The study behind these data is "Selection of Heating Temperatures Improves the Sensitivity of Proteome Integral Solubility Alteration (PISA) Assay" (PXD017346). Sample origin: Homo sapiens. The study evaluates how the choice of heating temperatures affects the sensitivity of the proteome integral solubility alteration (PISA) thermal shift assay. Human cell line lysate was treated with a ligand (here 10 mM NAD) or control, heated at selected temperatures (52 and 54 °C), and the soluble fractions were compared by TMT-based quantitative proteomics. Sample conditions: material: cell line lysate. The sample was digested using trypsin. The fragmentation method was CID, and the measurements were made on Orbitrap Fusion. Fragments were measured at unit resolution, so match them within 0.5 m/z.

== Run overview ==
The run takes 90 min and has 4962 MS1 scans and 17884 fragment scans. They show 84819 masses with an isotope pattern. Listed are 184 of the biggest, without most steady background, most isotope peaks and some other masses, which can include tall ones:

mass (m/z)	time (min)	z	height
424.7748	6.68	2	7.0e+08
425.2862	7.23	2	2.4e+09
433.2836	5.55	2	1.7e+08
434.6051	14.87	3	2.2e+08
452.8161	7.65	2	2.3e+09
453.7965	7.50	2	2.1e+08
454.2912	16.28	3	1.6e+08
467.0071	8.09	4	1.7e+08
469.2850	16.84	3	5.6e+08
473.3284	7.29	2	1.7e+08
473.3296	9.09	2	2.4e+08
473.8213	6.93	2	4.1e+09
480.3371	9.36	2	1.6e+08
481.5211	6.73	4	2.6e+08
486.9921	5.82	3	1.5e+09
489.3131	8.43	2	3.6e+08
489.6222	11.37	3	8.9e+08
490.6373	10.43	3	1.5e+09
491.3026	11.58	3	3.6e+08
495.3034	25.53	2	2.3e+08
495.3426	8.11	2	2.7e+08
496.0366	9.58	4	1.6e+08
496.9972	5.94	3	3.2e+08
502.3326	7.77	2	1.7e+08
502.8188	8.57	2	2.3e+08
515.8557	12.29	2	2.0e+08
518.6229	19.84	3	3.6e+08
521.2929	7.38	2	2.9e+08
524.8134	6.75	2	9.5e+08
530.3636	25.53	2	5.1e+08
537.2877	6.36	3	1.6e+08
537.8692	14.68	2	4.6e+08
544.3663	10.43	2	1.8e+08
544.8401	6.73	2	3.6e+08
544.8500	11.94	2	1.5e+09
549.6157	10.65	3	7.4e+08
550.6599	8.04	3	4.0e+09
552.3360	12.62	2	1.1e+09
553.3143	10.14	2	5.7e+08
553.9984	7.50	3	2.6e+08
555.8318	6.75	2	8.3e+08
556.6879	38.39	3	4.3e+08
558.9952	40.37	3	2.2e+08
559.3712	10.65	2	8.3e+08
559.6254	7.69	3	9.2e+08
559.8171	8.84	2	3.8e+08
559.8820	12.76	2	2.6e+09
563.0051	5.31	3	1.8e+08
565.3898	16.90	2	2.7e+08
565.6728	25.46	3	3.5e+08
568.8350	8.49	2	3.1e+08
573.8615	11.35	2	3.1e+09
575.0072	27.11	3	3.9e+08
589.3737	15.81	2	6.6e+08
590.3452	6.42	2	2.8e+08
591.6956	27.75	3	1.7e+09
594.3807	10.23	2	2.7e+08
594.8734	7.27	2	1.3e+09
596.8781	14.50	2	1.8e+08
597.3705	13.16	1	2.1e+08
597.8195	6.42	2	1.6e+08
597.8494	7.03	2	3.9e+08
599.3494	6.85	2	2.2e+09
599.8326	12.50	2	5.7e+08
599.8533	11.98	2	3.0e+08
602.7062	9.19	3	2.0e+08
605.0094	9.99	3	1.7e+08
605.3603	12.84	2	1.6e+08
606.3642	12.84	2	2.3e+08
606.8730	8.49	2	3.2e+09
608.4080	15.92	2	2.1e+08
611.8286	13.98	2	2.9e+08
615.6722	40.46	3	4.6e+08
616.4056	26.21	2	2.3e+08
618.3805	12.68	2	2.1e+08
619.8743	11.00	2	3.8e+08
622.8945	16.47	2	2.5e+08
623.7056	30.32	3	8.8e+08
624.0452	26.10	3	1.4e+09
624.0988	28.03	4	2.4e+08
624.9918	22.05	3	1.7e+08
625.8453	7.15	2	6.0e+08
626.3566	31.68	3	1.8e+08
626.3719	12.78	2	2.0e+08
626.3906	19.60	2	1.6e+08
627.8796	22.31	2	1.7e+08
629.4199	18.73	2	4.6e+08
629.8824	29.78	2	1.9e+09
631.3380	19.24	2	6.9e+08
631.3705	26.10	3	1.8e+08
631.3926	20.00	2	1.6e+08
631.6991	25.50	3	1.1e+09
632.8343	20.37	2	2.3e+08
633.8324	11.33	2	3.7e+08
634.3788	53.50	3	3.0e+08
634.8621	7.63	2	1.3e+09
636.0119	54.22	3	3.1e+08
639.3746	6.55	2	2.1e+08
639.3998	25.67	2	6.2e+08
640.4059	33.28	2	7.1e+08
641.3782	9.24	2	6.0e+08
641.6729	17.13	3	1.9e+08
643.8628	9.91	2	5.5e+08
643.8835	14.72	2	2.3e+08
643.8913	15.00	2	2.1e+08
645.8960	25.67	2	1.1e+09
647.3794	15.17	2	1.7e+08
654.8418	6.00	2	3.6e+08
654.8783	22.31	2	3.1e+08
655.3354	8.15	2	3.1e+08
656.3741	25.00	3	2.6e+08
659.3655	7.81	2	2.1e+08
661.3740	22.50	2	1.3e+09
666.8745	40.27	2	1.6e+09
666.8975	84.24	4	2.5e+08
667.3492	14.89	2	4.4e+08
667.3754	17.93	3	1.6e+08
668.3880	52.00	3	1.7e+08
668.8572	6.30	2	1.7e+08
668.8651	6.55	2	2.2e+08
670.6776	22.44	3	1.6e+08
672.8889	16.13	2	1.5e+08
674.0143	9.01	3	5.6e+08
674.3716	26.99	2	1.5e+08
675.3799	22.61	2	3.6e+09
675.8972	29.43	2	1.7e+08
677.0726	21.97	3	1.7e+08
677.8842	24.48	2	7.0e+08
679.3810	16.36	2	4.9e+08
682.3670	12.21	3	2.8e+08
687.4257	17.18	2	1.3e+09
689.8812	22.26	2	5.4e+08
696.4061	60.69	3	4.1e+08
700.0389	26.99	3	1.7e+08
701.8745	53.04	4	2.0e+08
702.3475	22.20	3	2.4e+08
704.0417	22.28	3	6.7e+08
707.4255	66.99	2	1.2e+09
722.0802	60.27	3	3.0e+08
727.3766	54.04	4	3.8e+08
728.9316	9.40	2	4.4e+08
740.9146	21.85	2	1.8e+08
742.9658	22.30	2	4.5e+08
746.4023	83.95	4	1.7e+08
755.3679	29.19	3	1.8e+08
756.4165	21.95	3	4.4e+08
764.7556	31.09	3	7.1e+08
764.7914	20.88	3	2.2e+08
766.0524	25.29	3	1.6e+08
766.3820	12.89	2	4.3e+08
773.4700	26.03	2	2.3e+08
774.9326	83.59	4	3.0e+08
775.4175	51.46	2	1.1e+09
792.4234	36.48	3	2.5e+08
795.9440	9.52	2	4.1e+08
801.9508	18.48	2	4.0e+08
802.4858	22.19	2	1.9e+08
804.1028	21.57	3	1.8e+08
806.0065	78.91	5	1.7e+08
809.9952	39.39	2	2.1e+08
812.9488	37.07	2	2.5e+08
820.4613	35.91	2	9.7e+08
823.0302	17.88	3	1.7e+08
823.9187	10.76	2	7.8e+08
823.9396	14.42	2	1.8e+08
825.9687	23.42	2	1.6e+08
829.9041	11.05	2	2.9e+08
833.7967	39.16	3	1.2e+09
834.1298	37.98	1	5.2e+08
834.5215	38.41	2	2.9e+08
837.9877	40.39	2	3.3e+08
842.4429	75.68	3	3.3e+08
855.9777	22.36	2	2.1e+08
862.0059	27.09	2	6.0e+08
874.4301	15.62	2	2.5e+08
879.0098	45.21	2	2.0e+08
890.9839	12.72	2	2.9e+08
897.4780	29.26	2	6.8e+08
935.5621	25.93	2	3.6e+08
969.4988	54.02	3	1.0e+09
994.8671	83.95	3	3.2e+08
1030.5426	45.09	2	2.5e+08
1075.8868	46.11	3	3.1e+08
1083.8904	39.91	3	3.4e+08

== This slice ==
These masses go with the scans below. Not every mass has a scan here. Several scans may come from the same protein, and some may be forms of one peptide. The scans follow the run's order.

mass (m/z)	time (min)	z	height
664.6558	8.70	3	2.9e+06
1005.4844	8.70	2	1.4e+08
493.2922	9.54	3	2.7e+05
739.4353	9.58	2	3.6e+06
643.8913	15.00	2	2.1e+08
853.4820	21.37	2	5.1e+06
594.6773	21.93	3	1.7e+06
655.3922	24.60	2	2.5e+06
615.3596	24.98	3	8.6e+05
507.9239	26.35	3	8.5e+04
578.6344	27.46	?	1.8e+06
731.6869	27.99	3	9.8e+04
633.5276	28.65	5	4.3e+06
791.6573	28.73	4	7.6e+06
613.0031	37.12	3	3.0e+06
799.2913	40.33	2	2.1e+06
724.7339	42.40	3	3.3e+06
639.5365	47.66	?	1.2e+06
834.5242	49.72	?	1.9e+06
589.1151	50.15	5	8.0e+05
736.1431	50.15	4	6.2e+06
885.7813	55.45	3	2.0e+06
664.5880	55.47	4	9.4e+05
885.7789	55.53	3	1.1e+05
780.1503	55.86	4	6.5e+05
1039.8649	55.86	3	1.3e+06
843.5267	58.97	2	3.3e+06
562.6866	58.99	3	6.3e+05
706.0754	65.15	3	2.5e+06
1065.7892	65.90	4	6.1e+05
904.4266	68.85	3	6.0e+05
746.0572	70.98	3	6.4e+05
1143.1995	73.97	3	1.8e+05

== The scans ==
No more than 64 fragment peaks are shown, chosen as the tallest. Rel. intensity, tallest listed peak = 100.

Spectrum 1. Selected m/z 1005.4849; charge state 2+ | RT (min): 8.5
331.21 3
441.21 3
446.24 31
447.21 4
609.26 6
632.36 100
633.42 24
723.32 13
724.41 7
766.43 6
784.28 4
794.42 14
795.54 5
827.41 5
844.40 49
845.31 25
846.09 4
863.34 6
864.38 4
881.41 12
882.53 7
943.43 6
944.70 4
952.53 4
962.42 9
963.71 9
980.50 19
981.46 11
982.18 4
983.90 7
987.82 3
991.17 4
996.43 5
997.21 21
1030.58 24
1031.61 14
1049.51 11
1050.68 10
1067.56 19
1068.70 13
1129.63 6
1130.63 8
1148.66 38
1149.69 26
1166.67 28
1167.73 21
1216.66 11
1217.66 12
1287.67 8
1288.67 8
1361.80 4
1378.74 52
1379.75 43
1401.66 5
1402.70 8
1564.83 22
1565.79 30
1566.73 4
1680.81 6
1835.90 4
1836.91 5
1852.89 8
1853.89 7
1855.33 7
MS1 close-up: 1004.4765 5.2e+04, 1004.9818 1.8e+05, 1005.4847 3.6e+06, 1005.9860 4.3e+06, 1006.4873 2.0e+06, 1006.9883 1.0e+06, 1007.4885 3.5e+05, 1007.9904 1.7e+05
Fragment assignments:
- y(6), 632.36
- b(11), 1378.74
- y(8), 844.40
- b(11) M+1, 1379.75
- b(9)-H2O, 1148.66
- b(2), 446.24
- b(9), 1166.67
- b(9)-H2O M+1, 1149.69
- y(8) M+1, 845.31
- y(10), 1030.58
- y(6) M+1, 633.42
- y(15), 1564.83
- b(9) M+1, 1167.73
- b(7), 980.50
- b(8), 1067.56
- b(5), 794.42
- y(10) M+1, 1031.61
- b(8) M+1, 1068.70
- b(4), 723.32
- b(6), 881.41
- b(7) M+1, 981.46
- y(12), 1216.66
- b(8)-H2O, 1049.51
- b(7)-H2O, 962.42
- y(13), 1287.67
- y(13) M+1, 1288.67
- b(6) M+1, 882.53
- b(4) M+1, 724.41
- y(11), 1129.63
- b(3), 609.26
- a(5), 766.43
- b(6)-H2O, 863.34
- y(9), 943.43
- p-H2O++, 996.43
- b(16) M+1, 1836.91
- y(14), 1401.66
- b(5) M+1, 795.54
- y(8)-NH3, 827.41
- b(2) M+1, 447.21
- b(16), 1835.90
- a(7), 952.53
- b(11)-NH3, 1361.80
- y(4)-NH3, 441.21
- b(1), 331.21
First choice: [+229.1629]-TDYNASVSVPDSSGPER
P(correct): 0.99
Source protein: Heterogeneous nuclear ribonucleoprotein K (HNRNPK, P61978)

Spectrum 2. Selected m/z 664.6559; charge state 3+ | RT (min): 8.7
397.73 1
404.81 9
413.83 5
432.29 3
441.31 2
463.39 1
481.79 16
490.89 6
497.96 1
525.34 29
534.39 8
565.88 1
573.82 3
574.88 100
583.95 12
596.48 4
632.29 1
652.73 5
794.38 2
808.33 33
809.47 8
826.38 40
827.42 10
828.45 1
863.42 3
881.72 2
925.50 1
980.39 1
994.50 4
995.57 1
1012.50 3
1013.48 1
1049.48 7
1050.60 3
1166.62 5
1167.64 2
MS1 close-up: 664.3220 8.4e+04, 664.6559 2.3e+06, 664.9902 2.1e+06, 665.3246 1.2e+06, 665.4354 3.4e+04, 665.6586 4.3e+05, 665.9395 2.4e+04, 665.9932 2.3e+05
Fragment assignments:
- b(9)-H2O++, 574.88
- y(8), 826.38
- b(8)-H2O++, 525.34
- b(7)-H2O++, 481.79
- b(9)++, 583.95
- y(8) M+1, 827.42
- y(8)-H2O++, 404.81
- b(8)++, 534.39
- b(8)-H2O, 1049.48
- y(8)++, 413.83
- b(9), 1166.62
- y(10)-H2O, 994.50
- y(10), 1012.50
- b(6)-H2O, 863.42
- b(8)-H2O M+1, 1050.60
- b(9) M+1, 1167.64
- y(10)-H2O M+1, 995.57
- y(10) M+1, 1013.48
- y(9), 925.50
First choice: [+229.1629]-TDYNASVSVPD[-18.0106]SSGPER
P(correct): 0.15
Other possibilities: [+229.1629]-TDYNASVSVPDS[-18.0106]SGPER (confidence 0.10); [+229.1629]-TDYNASVSVPDSS[-18.0106]GPER (confidence 0.10); [+229.1629]-TDYNASVSVPDSSGPE[-18.0106]R (confidence 0.05)
Localization is not certain.
Source protein: Heterogeneous nuclear ribonucleoprotein K (HNRNPK, P61978), if the peptide is right

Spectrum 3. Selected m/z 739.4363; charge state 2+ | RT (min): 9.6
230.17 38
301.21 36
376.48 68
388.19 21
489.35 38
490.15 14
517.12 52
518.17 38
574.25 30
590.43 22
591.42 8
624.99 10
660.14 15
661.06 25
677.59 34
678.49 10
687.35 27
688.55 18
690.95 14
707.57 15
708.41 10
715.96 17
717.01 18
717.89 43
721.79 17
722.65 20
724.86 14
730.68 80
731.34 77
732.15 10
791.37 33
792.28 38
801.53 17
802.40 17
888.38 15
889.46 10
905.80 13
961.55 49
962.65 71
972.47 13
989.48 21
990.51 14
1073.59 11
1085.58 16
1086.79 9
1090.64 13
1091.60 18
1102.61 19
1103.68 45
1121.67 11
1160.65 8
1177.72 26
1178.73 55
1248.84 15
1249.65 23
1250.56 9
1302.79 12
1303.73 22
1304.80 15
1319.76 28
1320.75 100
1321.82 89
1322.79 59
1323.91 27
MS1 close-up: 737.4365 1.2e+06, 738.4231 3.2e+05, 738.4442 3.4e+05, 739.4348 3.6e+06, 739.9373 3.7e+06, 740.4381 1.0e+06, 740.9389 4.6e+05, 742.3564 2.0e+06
Fragment assignments:
- p-H2O++, 730.68
- p-NH3++, 731.34
- y(1), 376.48
- b(3), 517.12
- y(7), 961.55
- y(2) or a(3), 489.35
- b(1), 301.21
- y(4), 677.59
- y(5), 791.37
- b(4), 574.25
- b(5), 687.35
- y(9), 1177.72
- y(3), 590.43
- b(8), 989.48
- b(2), 388.19
- b(9), 1102.61
- b(6), 801.53
- b(9)-NH3, 1085.58
- b(7), 888.38
- b(8) M+1, 990.51
- y(8), 1090.64
- b(8)-NH3, 972.47
- y(8)-NH3, 1073.59
- y(4) M+1, 678.49
- b(7) M+1, 889.46
- y(3) M+1, 591.42
- y(9)-NH3, 1160.65
First choice: [+229.1629]-ASEGLNSTLK[+229.1629]
P(correct): 0.99
Source protein: tRNA:m(4)X modification enzyme TRM13 homolog (TRMT13, Q9NUP7)

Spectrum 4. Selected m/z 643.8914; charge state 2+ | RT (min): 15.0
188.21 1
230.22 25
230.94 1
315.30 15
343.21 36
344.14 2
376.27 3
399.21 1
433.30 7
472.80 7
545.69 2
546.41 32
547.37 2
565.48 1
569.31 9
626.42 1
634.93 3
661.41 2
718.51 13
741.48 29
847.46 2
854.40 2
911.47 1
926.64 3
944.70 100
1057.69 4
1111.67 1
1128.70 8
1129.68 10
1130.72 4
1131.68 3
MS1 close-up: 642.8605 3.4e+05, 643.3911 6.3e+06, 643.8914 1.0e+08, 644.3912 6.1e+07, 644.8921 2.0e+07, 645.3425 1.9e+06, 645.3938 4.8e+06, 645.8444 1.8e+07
Fragment assignments:
- y(7), 944.70
- b(1), 343.21
- y(3), 546.41
- b(5), 741.48
- a(1), 315.30
- y(5), 718.51
- b(3), 569.31
- y(7)++, 472.80
- y(2), 433.30
- p-H2O++, 634.93
- y(7)-H2O, 926.64
- y(1), 376.27
- y(3) M+1, 547.37
- y(6), 847.46
- b(6), 854.40
- b(4), 626.42
- b(7), 911.47
First choice: [+229.1629]-LPEGDLGK[+229.1629]
P(correct): 0.99
Source protein: Eukaryotic translation initiation factor 5A-1 (EIF5A, P63241) (or a close relative)

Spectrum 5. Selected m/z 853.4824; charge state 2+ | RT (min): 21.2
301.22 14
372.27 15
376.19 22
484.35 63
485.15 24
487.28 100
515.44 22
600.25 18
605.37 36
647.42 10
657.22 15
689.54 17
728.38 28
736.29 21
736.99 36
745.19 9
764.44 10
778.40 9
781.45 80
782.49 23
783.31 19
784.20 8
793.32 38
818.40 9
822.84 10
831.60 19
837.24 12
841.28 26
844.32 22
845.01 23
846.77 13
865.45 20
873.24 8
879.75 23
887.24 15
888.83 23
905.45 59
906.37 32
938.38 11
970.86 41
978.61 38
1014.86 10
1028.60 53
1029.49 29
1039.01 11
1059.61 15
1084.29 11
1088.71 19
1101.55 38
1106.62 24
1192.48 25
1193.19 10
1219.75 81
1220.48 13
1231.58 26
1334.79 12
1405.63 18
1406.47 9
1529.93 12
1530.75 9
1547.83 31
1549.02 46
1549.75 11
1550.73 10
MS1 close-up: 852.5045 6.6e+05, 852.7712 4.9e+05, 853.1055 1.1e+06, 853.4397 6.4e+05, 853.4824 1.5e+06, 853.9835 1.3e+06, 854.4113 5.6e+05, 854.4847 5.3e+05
Fragment assignments:
- b(3), 487.28
- y(8), 1219.75
- b(8), 1101.55
- y(6), 978.61
- y(3), 605.37
- b(5), 728.38
- y(7), 1106.62
- y(1), 376.19
- p-H2O++, 844.32
- y(4), 736.29
- y(5), 865.45
- b(4), 600.25
- y(10), 1405.63
- b(2), 372.27
- b(1), 301.22
- y(9), 1334.79
- y(10) M+1, 1406.47
First choice: [+229.1629]-AADLQLEMTQK[+229.1629]
P(correct): 0.99
Source protein: Branched-chain-amino-acid aminotransferase, mitochondrial (BCAT2, O15382)

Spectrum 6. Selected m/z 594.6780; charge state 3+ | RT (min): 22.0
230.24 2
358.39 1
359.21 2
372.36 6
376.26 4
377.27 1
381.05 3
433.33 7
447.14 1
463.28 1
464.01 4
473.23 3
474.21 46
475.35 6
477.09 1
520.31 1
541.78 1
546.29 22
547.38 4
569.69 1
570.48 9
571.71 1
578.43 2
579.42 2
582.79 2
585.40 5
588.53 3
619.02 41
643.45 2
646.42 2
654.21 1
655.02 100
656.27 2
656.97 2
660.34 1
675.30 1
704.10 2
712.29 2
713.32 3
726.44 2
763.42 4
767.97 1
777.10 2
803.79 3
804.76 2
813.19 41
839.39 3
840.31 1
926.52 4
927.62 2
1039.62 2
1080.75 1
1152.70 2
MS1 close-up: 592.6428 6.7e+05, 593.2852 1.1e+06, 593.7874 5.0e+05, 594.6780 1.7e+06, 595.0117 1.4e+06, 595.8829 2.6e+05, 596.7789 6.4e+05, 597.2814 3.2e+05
Relative to scan 4, the neutral mass is about 495.24 Da heavier. Shared peaks include scan 4's y(1), y(2) and y(3).
Fragment assignments:
- y(10)++, 655.02
- b(2), 474.21
- b(9)++, 619.02
- y(3), 546.29
- b(8)++, 570.48
- y(2), 433.33
- b(2) M+1, 475.35
- b(4)++, 372.36
- y(7), 926.52
- y(1), 376.26
- y(7)++, 464.01
- y(3) M+1, 547.38
- b(5)-NH3, 839.39
- b(4)-NH3, 726.44
- y(11)++, 712.29
- y(8), 1039.62
- y(7) M+1, 927.62
- y(1) M+1, 377.27
- b(5)-NH3 M+1, 840.31
First choice: [+229.1629]-EDLRLPEGD[-18.0106]LGK[+229.1629]
P(correct): 0.90
Source protein: Eukaryotic translation initiation factor 5A-1 (EIF5A, P63241) (or a close relative)

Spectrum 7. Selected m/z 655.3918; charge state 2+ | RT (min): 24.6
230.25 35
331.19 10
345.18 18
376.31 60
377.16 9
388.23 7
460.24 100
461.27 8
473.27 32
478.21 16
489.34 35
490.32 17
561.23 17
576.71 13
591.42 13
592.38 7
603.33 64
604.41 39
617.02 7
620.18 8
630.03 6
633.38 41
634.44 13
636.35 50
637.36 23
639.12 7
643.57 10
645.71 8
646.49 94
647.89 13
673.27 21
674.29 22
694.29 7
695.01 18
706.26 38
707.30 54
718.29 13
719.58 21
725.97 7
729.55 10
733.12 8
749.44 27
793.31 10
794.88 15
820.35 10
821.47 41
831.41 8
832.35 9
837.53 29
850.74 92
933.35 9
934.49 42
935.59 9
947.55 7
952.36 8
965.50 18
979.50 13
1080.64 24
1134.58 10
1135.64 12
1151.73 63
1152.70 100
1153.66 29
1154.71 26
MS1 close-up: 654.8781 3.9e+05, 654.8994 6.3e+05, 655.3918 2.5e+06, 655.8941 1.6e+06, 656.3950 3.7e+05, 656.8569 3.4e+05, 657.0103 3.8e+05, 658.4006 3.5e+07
Fragment assignments:
- b(2), 460.24
- p-H2O++, 646.49
- y(5), 850.74
- y(1), 376.31
- y(3), 636.35
- b(6), 934.49
- b(5), 821.47
- y(2), 489.34
- y(4), 749.44
- y(3) M+1, 637.36
- b(4), 674.29
- y(6), 965.50
- b(1), 345.18
- b(3), 561.23
- y(1) M+1, 377.16
- b(6) M+1, 935.59
- b(2) M+1, 461.27
- y(6)-H2O, 947.55
First choice: [+229.1629]-DDTLFLK[+229.1629]
P(correct): 0.50
Other possibilities: [+229.1629]-DDTIFIK[+229.1629] (confidence 0.50)
I/L variants: identical fragment masses.
Source protein: TNF receptor-associated factor 5 (TRAF5, O00463) (or a close relative)

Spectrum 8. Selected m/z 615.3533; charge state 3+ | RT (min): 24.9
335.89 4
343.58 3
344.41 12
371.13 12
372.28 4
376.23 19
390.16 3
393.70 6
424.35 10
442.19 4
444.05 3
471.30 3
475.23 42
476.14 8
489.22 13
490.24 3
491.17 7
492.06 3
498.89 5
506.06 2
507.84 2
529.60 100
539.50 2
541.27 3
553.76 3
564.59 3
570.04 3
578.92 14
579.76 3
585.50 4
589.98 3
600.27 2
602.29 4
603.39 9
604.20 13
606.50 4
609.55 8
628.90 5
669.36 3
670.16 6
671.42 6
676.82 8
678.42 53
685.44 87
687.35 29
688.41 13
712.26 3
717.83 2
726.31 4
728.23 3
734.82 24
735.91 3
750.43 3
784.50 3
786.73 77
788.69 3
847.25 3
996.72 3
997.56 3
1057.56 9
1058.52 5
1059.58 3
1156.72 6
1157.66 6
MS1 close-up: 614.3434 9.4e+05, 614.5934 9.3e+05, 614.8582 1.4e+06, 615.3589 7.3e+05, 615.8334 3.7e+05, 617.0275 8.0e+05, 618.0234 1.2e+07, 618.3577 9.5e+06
Fragment assignments:
- y(7)++, 529.60
- y(4) or b(4), 687.35
- b(11)++, 734.82
- y(1), 376.23
- y(8)++ or b(8)++, 578.92
- y(4)++ or b(4)++, 344.41
- y(5)++, 424.35
- y(7), 1057.56
- b(10)++, 676.82
- y(2), 491.17
- y(7) M+1, 1058.52
- b(7), 996.72
First choice: [+229.1629]-ELNTVPIC[+57.0215]PVDK[+229.1629] at M+1
P(correct): 0.99
Source protein: TNF receptor-associated factor 5 (TRAF5, O00463)

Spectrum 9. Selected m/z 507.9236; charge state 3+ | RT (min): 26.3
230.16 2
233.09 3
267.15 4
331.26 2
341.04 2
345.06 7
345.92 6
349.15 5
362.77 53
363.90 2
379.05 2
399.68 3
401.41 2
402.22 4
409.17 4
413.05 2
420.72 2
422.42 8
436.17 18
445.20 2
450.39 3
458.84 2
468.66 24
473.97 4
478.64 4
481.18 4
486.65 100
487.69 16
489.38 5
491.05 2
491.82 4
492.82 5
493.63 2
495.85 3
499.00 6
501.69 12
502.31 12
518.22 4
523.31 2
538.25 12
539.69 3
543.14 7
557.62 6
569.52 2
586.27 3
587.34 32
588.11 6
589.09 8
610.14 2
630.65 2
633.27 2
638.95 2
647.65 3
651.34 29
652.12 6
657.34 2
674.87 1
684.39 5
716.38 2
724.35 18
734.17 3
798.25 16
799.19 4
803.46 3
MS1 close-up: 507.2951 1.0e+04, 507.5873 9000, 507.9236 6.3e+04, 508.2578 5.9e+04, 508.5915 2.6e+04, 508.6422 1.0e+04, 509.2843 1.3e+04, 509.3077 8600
Fragment assignments:
- b(4)++, 362.77
- b(3), 587.34
- y(5), 651.34
- y(7)++, 468.66
- b(5)++, 436.17
- b(4), 724.35
- y(6), 798.25
- y(4), 538.25
- p-H2O+++, 502.31
- b(6)++, 492.82
- y(3), 409.17
- y(6) M+1, 799.19
- y(6)++, 399.68
First choice: [+229.1629]-DIEHFLEM[+15.9949]SR
P(correct): 0.99
Source protein: Striatin-interacting protein 2 (STRIP2, Q9ULQ0)

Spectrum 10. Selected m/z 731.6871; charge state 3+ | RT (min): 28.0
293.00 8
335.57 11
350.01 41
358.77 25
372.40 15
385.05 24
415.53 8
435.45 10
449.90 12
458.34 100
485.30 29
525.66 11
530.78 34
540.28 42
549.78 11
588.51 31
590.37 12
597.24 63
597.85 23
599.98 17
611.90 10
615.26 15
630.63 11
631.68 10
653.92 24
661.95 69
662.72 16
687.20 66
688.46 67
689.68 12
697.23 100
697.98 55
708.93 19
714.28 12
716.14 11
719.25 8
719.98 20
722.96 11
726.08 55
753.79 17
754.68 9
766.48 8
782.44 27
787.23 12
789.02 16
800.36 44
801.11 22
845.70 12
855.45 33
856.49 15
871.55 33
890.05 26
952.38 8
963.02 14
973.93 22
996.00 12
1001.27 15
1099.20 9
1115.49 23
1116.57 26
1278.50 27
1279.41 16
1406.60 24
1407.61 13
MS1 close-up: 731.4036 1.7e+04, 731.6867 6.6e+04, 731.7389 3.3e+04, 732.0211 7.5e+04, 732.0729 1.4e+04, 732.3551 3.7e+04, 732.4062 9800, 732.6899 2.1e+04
Fragment assignments:
- b(6)++, 458.34
- b(10)++, 697.23
- b(9)++, 661.95
- y(5), 687.20
- b(8)++, 597.24
- y(6), 800.36
- y(7), 871.55
- b(8)-H2O++, 588.51
- y(3), 485.30
- y(10), 1278.50
- y(6)-H2O, 782.44
- b(4)++, 358.77
- y(11), 1406.60
- y(9), 1115.49
- b(11)++, 753.79
- y(10) M+1, 1279.41
- b(3), 615.26
- y(11) M+1, 1407.61
First choice: [+229.1629]-FTHTAQYDEAISDYFR
P(correct): 0.99
Source protein: Bifunctional purine biosynthesis protein ATIC (ATIC, P31939)

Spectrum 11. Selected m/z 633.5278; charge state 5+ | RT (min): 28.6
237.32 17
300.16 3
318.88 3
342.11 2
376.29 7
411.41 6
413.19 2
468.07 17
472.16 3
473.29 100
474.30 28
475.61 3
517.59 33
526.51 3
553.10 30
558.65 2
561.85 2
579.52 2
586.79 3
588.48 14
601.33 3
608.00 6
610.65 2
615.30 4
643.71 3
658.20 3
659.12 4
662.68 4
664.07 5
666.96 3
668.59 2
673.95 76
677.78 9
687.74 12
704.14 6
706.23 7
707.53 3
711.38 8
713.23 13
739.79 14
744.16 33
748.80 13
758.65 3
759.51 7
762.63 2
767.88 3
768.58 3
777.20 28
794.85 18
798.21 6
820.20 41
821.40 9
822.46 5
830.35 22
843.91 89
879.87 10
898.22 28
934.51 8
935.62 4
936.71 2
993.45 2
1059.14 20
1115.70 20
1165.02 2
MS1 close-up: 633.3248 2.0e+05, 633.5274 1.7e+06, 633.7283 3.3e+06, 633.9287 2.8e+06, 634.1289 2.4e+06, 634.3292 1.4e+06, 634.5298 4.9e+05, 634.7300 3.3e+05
Fragment assignments:
- y(2) or b(3), 473.29
- y(14)++, 843.91
- y(20)+++, 744.16
- b(8)++, 517.59
- b(9)++, 553.10
- y(24)+++, 898.22
- y(20)++, 1115.70
- y(22)-H2O+++, 794.85
- y(2)++ or b(3)++, 237.32
- b(7)++ or y(6)++, 468.07
- b(13)++, 739.79
- b(10)++, 588.48
- y(18)+++, 687.74
- y(15)++ or b(17)-H2O++, 879.87
- b(7), 934.51
- y(1), 376.29
- y(4), 707.53
- y(3)++, 318.88
- b(4), 601.33
- b(14)++, 767.88
First choice: [+229.1629]-EGGQYGLVAAC[+57.0215]AAGGQGHAMIVEAYPK[+229.1629]
P(correct): 0.99
Source protein: Trifunctional enzyme subunit beta, mitochondrial (HADHB, P55084)

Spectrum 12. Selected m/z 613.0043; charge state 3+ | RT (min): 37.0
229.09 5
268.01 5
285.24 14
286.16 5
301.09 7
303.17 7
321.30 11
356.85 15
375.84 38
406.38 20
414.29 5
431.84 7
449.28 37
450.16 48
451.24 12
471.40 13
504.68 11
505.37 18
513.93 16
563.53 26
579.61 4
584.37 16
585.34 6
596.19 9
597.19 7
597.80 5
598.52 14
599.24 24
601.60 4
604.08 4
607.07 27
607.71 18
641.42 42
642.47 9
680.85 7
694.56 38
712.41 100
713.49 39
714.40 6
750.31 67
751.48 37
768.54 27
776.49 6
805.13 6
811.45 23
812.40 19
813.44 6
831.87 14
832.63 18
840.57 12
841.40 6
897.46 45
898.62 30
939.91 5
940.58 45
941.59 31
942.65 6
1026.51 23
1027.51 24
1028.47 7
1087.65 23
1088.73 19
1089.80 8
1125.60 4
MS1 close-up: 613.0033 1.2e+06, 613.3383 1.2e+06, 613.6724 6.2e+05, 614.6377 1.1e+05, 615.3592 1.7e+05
Fragment assignments:
- b(6) or y(12)++, 712.41
- y(5), 750.31
- y(3), 450.16
- y(6), 897.46
- b(8), 940.58
- b(5), 641.42
- y(5)++ or y(8)+++, 375.84
- b(11)++, 694.56
- y(5) M+1, 751.48
- y(6)++, 449.28
- b(8) M+1, 941.59
- y(6) M+1, 898.62
- p-H2O+++, 607.07
- y(8)++, 563.53
- y(9)++, 599.24
- b(7), 811.45
- y(7), 1026.51
- b(9), 1087.65
- b(7)++, 406.38
- b(9) M+1, 1088.73
- y(7)++, 513.93
- b(4), 584.37
- b(6)++, 356.85
- b(13)++, 831.87
- y(2)-H2O, 285.24
- b(3), 471.40
- y(3) M+1, 451.24
- b(5)++, 321.30
- y(4)-NH3, 596.19
- b(5) M+1, 642.47
- b(1), 301.09
- y(2), 303.17
- b(4) M+1, 585.34
- b(2), 414.29
- y(8), 1125.60
First choice: [+229.1629]-ALGLGAVEFHYFQR
P(correct): 0.99
Source protein: tRNA:m(4)X modification enzyme TRM13 homolog (TRMT13, Q9NUP7)

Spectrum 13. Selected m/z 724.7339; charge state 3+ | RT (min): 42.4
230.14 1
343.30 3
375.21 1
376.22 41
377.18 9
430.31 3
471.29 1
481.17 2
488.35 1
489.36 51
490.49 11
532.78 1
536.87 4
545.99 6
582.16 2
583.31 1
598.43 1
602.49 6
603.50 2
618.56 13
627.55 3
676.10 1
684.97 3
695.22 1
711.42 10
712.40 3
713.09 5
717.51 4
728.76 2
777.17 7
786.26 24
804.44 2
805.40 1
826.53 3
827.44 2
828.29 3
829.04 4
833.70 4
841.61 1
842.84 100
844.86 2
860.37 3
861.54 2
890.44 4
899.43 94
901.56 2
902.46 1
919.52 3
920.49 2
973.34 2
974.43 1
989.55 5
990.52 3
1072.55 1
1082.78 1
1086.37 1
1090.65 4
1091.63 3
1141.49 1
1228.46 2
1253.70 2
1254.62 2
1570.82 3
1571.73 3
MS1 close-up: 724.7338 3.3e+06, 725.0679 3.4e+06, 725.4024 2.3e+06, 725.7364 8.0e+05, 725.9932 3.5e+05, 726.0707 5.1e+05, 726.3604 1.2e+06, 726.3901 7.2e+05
Fragment assignments:
- b(13)++, 842.84
- b(14)++, 899.43
- y(2), 489.36
- y(1), 376.22
- b(12)++, 786.26
- b(9)-H2O++, 618.56
- y(2) M+1, 490.49
- b(5), 711.42
- y(1) M+1, 377.18
- y(3), 602.49
- b(8)++, 545.99
- b(7), 989.55
- b(8), 1090.65
- b(8)-H2O++, 536.87
- y(4), 717.51
- b(2), 430.31
- b(7) M+1, 990.52
- b(5) M+1, 712.40
- b(6), 826.53
- b(12), 1570.82
- y(6), 919.52
- b(10)++, 684.97
- b(1), 343.30
- b(12) M+1, 1571.73
- b(9)++, 627.55
- b(8) M+1, 1091.63
- y(6)-H2O, 901.56
- y(5), 804.44
- b(6) M+1, 827.44
- y(3) M+1, 603.50
- y(6) M+1, 920.49
- b(9), 1253.70
- y(6)-H2O M+1, 902.46
- y(5) M+1, 805.40
- b(4), 598.43
First choice: [+229.1629]-ISPAIDYTYDSDILK[+229.1629]
P(correct): 0.99
Source protein: eIF-2-alpha kinase GCN2 (EIF2AK4, Q9P2K8)

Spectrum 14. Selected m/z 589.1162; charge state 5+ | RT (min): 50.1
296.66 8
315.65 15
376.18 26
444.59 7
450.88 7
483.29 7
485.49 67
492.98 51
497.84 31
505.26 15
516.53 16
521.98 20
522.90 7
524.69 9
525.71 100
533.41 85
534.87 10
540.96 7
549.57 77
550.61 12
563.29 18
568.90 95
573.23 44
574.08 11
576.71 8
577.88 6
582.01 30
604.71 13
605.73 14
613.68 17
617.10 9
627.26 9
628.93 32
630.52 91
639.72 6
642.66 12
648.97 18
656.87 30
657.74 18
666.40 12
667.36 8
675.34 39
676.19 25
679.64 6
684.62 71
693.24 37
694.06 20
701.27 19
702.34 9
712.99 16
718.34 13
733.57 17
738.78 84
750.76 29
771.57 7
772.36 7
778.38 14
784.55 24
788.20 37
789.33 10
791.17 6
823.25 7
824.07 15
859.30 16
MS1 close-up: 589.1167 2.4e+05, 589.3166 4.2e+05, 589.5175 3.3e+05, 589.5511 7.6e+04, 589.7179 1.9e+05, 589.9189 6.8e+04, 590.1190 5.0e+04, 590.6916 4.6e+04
Fragment assignments:
- b(10)++, 738.78
- y(10)++, 684.62
- b(11)++, 788.20
- y(4), 693.24
- b(9)++, 656.87
- y(1), 376.18
- y(4) M+1, 694.06
- y(9)++, 648.97
- b(13)++, 859.30
- y(2), 505.26
- y(3)++, 296.66
First choice: [+229.1629]-DQYLGHLQQYVAAYQQLTSEK[+229.1629]
P(correct): 0.99
Source protein: Golgin subfamily A member 2 (GOLGA2, Q08379)

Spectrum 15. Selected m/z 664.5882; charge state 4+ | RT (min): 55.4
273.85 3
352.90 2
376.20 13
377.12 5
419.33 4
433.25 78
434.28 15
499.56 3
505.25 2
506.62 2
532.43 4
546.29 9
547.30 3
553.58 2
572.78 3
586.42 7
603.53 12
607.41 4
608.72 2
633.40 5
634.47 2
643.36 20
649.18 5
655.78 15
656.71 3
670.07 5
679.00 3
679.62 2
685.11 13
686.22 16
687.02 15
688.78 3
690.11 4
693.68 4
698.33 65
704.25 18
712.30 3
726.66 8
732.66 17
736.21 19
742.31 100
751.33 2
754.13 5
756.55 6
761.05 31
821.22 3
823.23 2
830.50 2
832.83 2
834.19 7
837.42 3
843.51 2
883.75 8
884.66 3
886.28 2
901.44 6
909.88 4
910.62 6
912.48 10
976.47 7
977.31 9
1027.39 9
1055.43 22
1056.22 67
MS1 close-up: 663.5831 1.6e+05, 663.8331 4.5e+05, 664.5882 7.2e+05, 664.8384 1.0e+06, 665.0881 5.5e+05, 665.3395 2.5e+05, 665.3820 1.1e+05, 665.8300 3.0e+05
Fragment assignments:
- y(2), 433.25
- b(17)++, 1055.43
- y(5), 704.25
- b(10)++, 686.22
- y(2) M+1, 434.28
- y(1), 376.20
- y(4), 603.53
- y(7), 912.48
- b(16)++, 1027.39
- y(3), 546.29
- b(15)++, 976.47
- y(12)++, 756.55
- y(1) M+1, 377.12
- b(4), 633.40
- y(14)++, 909.88
- y(3) M+1, 547.30
- b(4) M+1, 634.47
- b(3), 505.25
First choice: [+229.1629]-STSQGFC[+57.0215]FNILC[+57.0215]VGETGIGK[+229.1629] and a sodium ion in place of a proton (+21.982 Da), position not fixed by the fragments
P(correct): 0.90
Source protein: Septin-11 (SEPTIN11, Q9NVA2)

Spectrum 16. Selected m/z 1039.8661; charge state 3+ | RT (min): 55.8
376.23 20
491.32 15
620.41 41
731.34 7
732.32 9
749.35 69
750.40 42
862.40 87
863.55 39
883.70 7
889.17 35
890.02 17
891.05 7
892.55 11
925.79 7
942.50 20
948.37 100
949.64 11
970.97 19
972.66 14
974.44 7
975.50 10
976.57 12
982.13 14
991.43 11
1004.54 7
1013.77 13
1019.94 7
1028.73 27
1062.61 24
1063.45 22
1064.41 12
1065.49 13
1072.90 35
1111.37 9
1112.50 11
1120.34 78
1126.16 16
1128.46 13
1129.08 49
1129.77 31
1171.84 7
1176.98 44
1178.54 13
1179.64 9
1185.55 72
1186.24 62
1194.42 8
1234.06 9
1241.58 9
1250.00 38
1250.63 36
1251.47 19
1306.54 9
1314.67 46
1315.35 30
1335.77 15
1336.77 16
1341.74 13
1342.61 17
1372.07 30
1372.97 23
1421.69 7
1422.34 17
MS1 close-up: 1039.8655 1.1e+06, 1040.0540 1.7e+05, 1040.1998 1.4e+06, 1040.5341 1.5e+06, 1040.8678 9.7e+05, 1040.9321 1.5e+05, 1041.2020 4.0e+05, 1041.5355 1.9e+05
Fragment assignments:
- y(5), 862.40
- b(21)++, 1185.55
- y(4), 749.35
- y(4) M+1, 750.40
- y(3), 620.41
- y(5) M+1, 863.55
- b(22)++, 1250.00
- y(14)++, 889.17
- b(18)++, 1028.73
- y(7), 1062.61
- y(1), 376.23
- y(15)++, 970.97
- y(9) M+1, 1336.77
- y(9), 1335.77
- y(2), 491.32
- b(20)++, 1128.46
- b(10), 1178.54
- b(11), 1341.74
- y(6), 975.50
- y(4)-NH3, 732.32
- b(10) M+1, 1179.64
- y(19)++, 1194.42
First choice: FEPPLFHPNVYPSGTVC[+57.0215]LSILEEDK[+229.1629]
P(correct): 0.99
Source protein: SUMO-conjugating enzyme UBC9 (UBE2I, P63279)

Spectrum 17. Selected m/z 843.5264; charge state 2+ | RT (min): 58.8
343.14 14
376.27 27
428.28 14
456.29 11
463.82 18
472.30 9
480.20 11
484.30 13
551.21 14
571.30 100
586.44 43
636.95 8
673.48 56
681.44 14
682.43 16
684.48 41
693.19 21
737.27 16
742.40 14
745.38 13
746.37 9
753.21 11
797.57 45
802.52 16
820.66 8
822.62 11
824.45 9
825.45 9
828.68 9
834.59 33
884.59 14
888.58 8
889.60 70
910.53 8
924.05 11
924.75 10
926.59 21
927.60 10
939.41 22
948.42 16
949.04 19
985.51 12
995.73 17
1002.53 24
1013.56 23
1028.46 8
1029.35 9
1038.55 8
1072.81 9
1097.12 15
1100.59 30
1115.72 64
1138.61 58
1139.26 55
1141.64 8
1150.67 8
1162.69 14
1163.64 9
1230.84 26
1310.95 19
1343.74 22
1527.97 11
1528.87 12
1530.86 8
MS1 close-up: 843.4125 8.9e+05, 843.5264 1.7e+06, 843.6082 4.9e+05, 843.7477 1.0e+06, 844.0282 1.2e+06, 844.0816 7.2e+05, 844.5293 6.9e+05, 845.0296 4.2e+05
Fragment assignments:
- b(3), 571.30
- y(6), 889.60
- y(8), 1115.72
- y(4), 673.48
- b(5), 797.57
- y(3), 586.44
- b(4), 684.48
- p-H2O++, 834.59
- b(8), 1100.59
- y(1), 376.27
- y(9), 1230.84
- y(7), 1002.53
- b(7), 1013.56
- y(10), 1343.74
- b(10), 1310.95
- b(7)-H2O, 995.73
- y(5), 802.52
- a(2), 428.28
- b(1), 343.14
- b(6), 884.59
- y(7)-NH3 or a(7), 985.51
- b(2), 456.29
- y(2)-NH3, 472.30
First choice: [+229.1629]-ILDLISESPIK[+229.1629]
P(correct): 0.99
Source protein: Heterogeneous nuclear ribonucleoprotein K (HNRNPK, P61978)

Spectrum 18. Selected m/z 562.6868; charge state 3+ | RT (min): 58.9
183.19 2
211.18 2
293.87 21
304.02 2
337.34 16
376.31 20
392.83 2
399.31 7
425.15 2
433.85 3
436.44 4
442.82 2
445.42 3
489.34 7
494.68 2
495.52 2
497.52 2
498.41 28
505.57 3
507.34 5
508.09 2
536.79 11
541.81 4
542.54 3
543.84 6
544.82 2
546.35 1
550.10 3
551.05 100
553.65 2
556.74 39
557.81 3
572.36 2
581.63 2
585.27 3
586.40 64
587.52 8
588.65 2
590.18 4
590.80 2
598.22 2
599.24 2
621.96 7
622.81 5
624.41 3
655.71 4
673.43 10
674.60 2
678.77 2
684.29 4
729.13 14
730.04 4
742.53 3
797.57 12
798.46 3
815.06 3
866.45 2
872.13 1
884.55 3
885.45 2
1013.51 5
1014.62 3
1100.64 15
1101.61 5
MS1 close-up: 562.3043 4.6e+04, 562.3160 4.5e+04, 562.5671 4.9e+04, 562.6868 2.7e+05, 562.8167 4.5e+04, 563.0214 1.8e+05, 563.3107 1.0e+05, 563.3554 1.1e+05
The same neutral mass as scan 17, in a different charge state and at about the same time. The peaks in common include scan 17's b(5), b(6), b(7), b(8), y(1), y(3) and y(4).
Fragment assignments:
- b(8)++, 551.05
- y(3), 586.40
- p-H2O+++, 556.74
- b(7)-H2O++, 498.41
- y(3)++, 293.87
- y(1), 376.31
- y(4)++, 337.34
- b(8), 1100.64
- b(5), 797.57
- y(4), 673.43
- y(3) M+1, 587.52
- b(5)++, 399.31
- y(2), 489.34
- b(7), 1013.51
- b(7)++, 507.34
- b(8) M+1, 1101.61
- b(8)-H2O++, 541.81
- b(5) M+1, 798.46
- y(6)++, 445.42
- b(6)-H2O++, 433.85
- b(6), 884.55
- b(7) M+1, 1014.62
- y(4) M+1, 674.60
- b(6)++, 442.82
- b(6) M+1, 885.45
First choice: [+229.1629]-ILDLISESPIK[+229.1629]
P(correct): 0.99
Source protein: Heterogeneous nuclear ribonucleoprotein K (HNRNPK, P61978)

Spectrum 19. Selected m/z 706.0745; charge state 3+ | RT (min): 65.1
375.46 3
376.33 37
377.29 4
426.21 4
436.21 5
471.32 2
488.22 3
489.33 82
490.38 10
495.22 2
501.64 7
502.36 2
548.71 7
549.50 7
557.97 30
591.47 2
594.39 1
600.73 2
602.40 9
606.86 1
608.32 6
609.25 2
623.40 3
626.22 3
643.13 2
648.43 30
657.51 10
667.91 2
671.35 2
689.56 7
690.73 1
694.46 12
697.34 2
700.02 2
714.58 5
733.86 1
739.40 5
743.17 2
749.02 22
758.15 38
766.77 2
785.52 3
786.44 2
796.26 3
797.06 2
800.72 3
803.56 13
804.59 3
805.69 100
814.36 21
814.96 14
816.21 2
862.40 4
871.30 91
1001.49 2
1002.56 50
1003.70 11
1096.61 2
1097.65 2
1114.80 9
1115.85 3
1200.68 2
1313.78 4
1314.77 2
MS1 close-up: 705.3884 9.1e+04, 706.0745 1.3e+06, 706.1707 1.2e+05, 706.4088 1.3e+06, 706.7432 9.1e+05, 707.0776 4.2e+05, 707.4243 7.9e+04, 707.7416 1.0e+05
Fragment assignments:
- b(13)-H2O++, 805.69
- b(14)++, 871.30
- y(2), 489.33
- b(7), 1002.56
- b(12)++, 758.15
- y(1), 376.33
- b(10)-H2O++, 648.43
- y(8)++, 557.97
- b(12)-H2O++, 749.02
- b(13)++, 814.36
- y(5), 803.56
- b(7) M+1, 1003.70
- b(10)++, 657.51
- y(2) M+1, 490.38
- y(3), 602.40
- y(8), 1114.80
- y(4), 689.56
- b(11)++, 714.58
- y(1) M+1, 377.29
- b(10), 1313.78
- y(8) M+1, 1115.85
- y(5)-H2O, 785.52
- y(9)++, 623.40
- y(5) M+1, 804.59
- b(9), 1200.68
- y(5)-H2O M+1, 786.44
- b(10) M+1, 1314.77
- y(4) M+1, 690.73
First choice: [+229.1629]-GDLQDLMPTINSLIK[+229.1629]
P(correct): 0.99
Source protein: eIF-2-alpha kinase GCN2 (EIF2AK4, Q9P2K8)

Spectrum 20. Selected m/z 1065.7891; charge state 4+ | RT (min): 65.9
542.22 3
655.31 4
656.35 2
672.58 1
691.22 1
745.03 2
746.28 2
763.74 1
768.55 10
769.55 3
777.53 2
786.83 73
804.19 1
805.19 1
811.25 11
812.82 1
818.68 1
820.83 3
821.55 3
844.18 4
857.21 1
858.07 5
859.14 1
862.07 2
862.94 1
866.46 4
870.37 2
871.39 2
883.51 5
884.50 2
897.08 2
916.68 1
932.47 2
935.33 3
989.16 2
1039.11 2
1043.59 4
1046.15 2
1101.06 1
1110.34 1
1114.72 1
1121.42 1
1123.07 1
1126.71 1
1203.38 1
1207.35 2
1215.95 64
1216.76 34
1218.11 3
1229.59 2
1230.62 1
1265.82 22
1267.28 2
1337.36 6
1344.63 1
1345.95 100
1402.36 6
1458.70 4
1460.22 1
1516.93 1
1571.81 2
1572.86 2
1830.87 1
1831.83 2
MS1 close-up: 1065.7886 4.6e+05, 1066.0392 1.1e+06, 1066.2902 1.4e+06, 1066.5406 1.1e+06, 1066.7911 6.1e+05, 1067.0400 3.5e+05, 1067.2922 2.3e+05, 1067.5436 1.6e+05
Fragment assignments:
- b(12)++, 786.83
- y(19)++, 1215.95
- y(19)+++, 811.25
- b(5), 768.55
- b(6), 883.51
- b(4), 655.31
- b(5) M+1, 769.55
- b(3), 542.22
- b(4) M+1, 656.35
- y(11)++, 745.03
- b(9), 1229.59
- b(6) M+1, 884.50
- b(9) M+1, 1230.62
First choice: [+229.1629]-AQILLDC[+57.0215]GEDNIC[+57.0215]VPDLQLEVFGEQNHVYLGDK[+229.1629]
P(correct): 0.99
Source protein: Integrin alpha-5 (ITGA5, P08648)

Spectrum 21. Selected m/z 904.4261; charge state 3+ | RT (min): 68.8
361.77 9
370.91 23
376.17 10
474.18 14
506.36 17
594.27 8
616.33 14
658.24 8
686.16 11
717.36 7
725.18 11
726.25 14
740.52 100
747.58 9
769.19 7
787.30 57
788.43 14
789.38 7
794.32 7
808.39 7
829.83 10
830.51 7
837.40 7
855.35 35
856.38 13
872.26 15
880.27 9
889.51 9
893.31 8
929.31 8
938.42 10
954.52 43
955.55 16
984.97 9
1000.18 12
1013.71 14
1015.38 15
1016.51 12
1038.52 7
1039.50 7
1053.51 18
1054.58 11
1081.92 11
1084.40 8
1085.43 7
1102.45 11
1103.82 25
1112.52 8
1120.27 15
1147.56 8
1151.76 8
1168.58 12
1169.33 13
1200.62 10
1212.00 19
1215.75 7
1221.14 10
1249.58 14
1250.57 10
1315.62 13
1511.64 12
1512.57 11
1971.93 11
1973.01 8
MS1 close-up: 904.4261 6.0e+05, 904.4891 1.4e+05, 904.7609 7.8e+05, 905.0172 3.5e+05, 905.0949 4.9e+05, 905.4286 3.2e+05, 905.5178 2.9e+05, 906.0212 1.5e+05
Fragment assignments:
- y(6), 740.52
- b(5), 787.30
- y(8), 954.52
- y(7), 855.35
- b(17)++, 1103.82
- y(6)++, 370.91
- b(19)-H2O++ or b(19)-NH3++, 1212.00
- y(9), 1053.51
- y(4), 506.36
- y(8) M+1, 955.55
- b(7), 1015.38
- b(9), 1249.58
- b(2), 474.18
- b(5) M+1, 788.43
- y(17)++, 1013.71
- y(11), 1315.62
- y(7) M+1, 856.38
- b(7) M+1, 1016.51
- b(11), 1511.64
- b(15), 1971.93
- b(11) M+1, 1512.57
- b(8), 1102.45
- b(4), 686.16
- y(9) M+1, 1054.58
- b(12)++, 829.83
- y(10), 1200.62
- b(9) M+1, 1250.57
- b(11)-H2O++, 747.58
- b(15) M+1, 1973.01
- b(8)-H2O, 1084.40
- b(14)++, 929.31
- b(5)-H2O, 769.19
- y(7)-H2O, 837.40
First choice: [+229.1629]-EDPDTPMSFFDFVVDPHSFPR
P(correct): 0.99
Source protein: Non-structural maintenance of chromosomes element 4 homolog A (NSMCE4A, Q9NXX6)

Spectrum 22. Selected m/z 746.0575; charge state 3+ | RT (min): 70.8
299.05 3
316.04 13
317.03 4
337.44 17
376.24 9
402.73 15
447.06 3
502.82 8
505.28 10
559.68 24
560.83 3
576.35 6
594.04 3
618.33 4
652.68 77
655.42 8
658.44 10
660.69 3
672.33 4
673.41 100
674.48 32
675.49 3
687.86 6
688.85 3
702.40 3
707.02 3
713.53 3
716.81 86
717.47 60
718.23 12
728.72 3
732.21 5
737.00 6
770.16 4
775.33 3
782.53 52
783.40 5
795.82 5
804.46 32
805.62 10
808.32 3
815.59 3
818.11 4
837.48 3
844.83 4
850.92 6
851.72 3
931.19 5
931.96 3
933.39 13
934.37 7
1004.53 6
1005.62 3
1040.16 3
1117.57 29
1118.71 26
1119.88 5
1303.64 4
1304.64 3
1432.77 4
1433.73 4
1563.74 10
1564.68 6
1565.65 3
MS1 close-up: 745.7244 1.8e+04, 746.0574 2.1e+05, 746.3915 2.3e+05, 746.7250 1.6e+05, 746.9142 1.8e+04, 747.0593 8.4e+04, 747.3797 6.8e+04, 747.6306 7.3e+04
Fragment assignments:
- y(4), 673.41
- b(10)++, 716.81
- y(9)++ or b(9)++, 652.68
- b(11)++, 782.53
- y(5), 804.46
- y(4) M+1, 674.48
- b(8), 1117.57
- b(8) M+1, 1118.71
- b(8)++, 559.68
- y(4)++, 337.44
- y(5)++, 402.73
- y(6) or b(6), 933.39
- y(5) M+1, 805.62
- b(11), 1563.74
- y(2), 505.28
- y(1), 376.24
- y(4)-H2O, 655.42
- b(7)++, 502.82
- y(3), 576.35
- b(11) M+1, 1564.68
- b(7), 1004.53
- b(10), 1432.77
- b(10) M+1, 1433.73
- b(3), 618.33
- b(7) M+1, 1005.62
First choice: [+229.1629]-MWASLDALWEMPAEK[+229.1629]
P(correct): 0.99
Source protein: CAAX prenyl protease 1 homolog (ZMPSTE24, O75844)

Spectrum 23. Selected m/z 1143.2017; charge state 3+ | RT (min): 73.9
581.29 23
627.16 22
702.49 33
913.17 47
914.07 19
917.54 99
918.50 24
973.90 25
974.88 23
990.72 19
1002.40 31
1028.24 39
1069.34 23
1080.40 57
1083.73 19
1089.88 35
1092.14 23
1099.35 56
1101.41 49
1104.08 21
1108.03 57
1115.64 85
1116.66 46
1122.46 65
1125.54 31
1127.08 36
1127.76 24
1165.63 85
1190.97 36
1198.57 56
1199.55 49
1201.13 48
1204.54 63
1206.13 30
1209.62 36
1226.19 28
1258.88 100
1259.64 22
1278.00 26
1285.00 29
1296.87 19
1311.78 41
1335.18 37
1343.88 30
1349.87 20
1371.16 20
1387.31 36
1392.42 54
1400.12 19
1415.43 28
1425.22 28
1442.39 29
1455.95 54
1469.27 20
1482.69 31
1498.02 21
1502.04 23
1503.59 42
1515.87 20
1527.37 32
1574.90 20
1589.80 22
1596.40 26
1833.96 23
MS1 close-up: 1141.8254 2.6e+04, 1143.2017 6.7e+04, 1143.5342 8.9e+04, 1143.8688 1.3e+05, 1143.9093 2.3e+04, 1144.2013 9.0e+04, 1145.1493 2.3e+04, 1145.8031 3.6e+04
Fragment assignments:
- b(17)++, 1115.64
- y(19)++, 1122.46
- y(9), 1099.35
- y(10), 1198.57
- y(10) M+1, 1199.55
- y(7), 913.17
- y(11), 1311.78
- y(8), 1028.24
- b(10)++, 702.49
- b(15)++, 1002.40
- y(13), 1482.69
- b(23)-H2O++ or b(23)-NH3++, 1415.43
- b(21)-NH3++ or b(21)-H2O++, 1278.00
- b(14)++, 973.90
- y(4), 581.29
- b(11), 1589.80
- b(24)++ or y(25)++, 1498.02
- y(7) M+1, 914.07
First choice: [+229.1629]-GM[+15.9949]EQFPHLAFWQDLGNLVADGC[+57.0215]DFVC[+57.0215]R
P(correct): 0.90
Source protein: Cation-dependent mannose-6-phosphate receptor (M6PR, P20645)

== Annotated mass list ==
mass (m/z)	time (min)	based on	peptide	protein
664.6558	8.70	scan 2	[+229.1629]-TDYNASVSVPD[-18.0106]SSGPER (only a guess)	HNRNPK, if the peptide is right
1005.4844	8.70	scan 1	[+229.1629]-TDYNASVSVPDSSGPER	HNRNPK
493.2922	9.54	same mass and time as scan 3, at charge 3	[+229.1629]-ASEGLNSTLK[+229.1629]	TRMT13
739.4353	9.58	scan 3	[+229.1629]-ASEGLNSTLK[+229.1629]	TRMT13
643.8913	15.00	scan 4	[+229.1629]-LPEGDLGK[+229.1629]	EIF5A (or a close relative)
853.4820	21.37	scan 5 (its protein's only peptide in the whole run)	[+229.1629]-AADLQLEMTQK[+229.1629]	BCAT2 (rests on one peptide)
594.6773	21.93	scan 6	[+229.1629]-EDLRLPEGD[-18.0106]LGK[+229.1629]	EIF5A (or a close relative)
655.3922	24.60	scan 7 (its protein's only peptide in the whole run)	[+229.1629]-DDTLFLK[+229.1629] (I or L uncertain)	TRAF5 (or a close relative) (rests on one peptide)
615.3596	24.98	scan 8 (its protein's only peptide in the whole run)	[+229.1629]-ELNTVPIC[+57.0215]PVDK[+229.1629] at M+1	TRAF5 (rests on one peptide)
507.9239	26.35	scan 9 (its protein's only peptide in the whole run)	[+229.1629]-DIEHFLEM[+15.9949]SR	STRIP2 (rests on one peptide)
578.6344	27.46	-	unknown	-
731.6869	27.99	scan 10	[+229.1629]-FTHTAQYDEAISDYFR	ATIC
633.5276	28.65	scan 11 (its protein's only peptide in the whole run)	[+229.1629]-EGGQYGLVAAC[+57.0215]AAGGQGHAMIVEAYPK[+229.1629]	HADHB (rests on one peptide)
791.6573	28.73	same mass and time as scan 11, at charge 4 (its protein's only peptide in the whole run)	[+229.1629]-EGGQYGLVAAC[+57.0215]AAGGQGHAMIVEAYPK[+229.1629]	HADHB (rests on one peptide)
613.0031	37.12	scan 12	[+229.1629]-ALGLGAVEFHYFQR	TRMT13
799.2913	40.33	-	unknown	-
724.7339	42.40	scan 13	[+229.1629]-ISPAIDYTYDSDILK[+229.1629]	EIF2AK4
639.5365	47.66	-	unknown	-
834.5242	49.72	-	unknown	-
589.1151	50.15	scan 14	[+229.1629]-DQYLGHLQQYVAAYQQLTSEK[+229.1629]	GOLGA2
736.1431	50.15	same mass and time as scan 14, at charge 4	[+229.1629]-DQYLGHLQQYVAAYQQLTSEK[+229.1629]	GOLGA2
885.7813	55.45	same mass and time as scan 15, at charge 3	[+229.1629]-STSQGFC[+57.0215]FNILC[+57.0215]VGETGIGK[+229.1629] with a sodium ion in place of a proton (+21.982 Da) (unlocalised)	SEPTIN11
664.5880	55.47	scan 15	[+229.1629]-STSQGFC[+57.0215]FNILC[+57.0215]VGETGIGK[+229.1629] with a sodium ion in place of a proton (+21.982 Da); the site is not settled	SEPTIN11
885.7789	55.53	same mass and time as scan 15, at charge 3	[+229.1629]-STSQGFC[+57.0215]FNILC[+57.0215]VGETGIGK[+229.1629] with a sodium ion in place of a proton (+21.982 Da) (unlocalised)	SEPTIN11
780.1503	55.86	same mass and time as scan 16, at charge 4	FEPPLFHPNVYPSGTVC[+57.0215]LSILEEDK[+229.1629]	UBE2I
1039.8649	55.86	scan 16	FEPPLFHPNVYPSGTVC[+57.0215]LSILEEDK[+229.1629]	UBE2I
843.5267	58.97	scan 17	[+229.1629]-ILDLISESPIK[+229.1629]	HNRNPK
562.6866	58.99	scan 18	[+229.1629]-ILDLISESPIK[+229.1629]	HNRNPK
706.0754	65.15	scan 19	[+229.1629]-GDLQDLMPTINSLIK[+229.1629]	EIF2AK4
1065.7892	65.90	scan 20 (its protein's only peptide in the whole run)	[+229.1629]-AQILLDC[+57.0215]GEDNIC[+57.0215]VPDLQLEVFGEQNHVYLGDK[+229.1629]	ITGA5 (rests on one peptide)
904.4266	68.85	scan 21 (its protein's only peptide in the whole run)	[+229.1629]-EDPDTPMSFFDFVVDPHSFPR	NSMCE4A (rests on one peptide)
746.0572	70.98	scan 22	[+229.1629]-MWASLDALWEMPAEK[+229.1629]	ZMPSTE24
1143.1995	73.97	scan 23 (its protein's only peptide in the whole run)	[+229.1629]-GM[+15.9949]EQFPHLAFWQDLGNLVADGC[+57.0215]DFVC[+57.0215]R	M6PR (rests on one peptide)

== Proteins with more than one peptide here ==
- Scans 1, 17 and 18: 2 peptides of Heterogeneous nuclear ribonucleoprotein K (HNRNPK, P61978). These scans cover residues 70-86 and 209-219 of its 463 residues. Scan 2 may belong here too.
- Scans 3 and 12: 2 peptides of tRNA:m(4)X modification enzyme TRM13 homolog (TRMT13, Q9NUP7). These scans cover residues 129-138 and 353-366 of its 481 residues.
- Scans 4 and 6: 2 peptides of Eukaryotic translation initiation factor 5A-1 (EIF5A, P63241). These scans cover residues 110-121 of its 154 residues. Each could also come from a close relative.
- Scans 7 and 8: 2 peptides of TNF receptor-associated factor 5 (TRAF5, O00463). These scans cover residues 74-85 and 540-546 of its 557 residues. 1 of the peptides could also come from a close relative.
- Scans 13 and 19: 2 peptides of eIF-2-alpha kinase GCN2 (EIF2AK4, Q9P2K8). These scans cover residues 1039-1053 and 1265-1279 of its 1649 residues.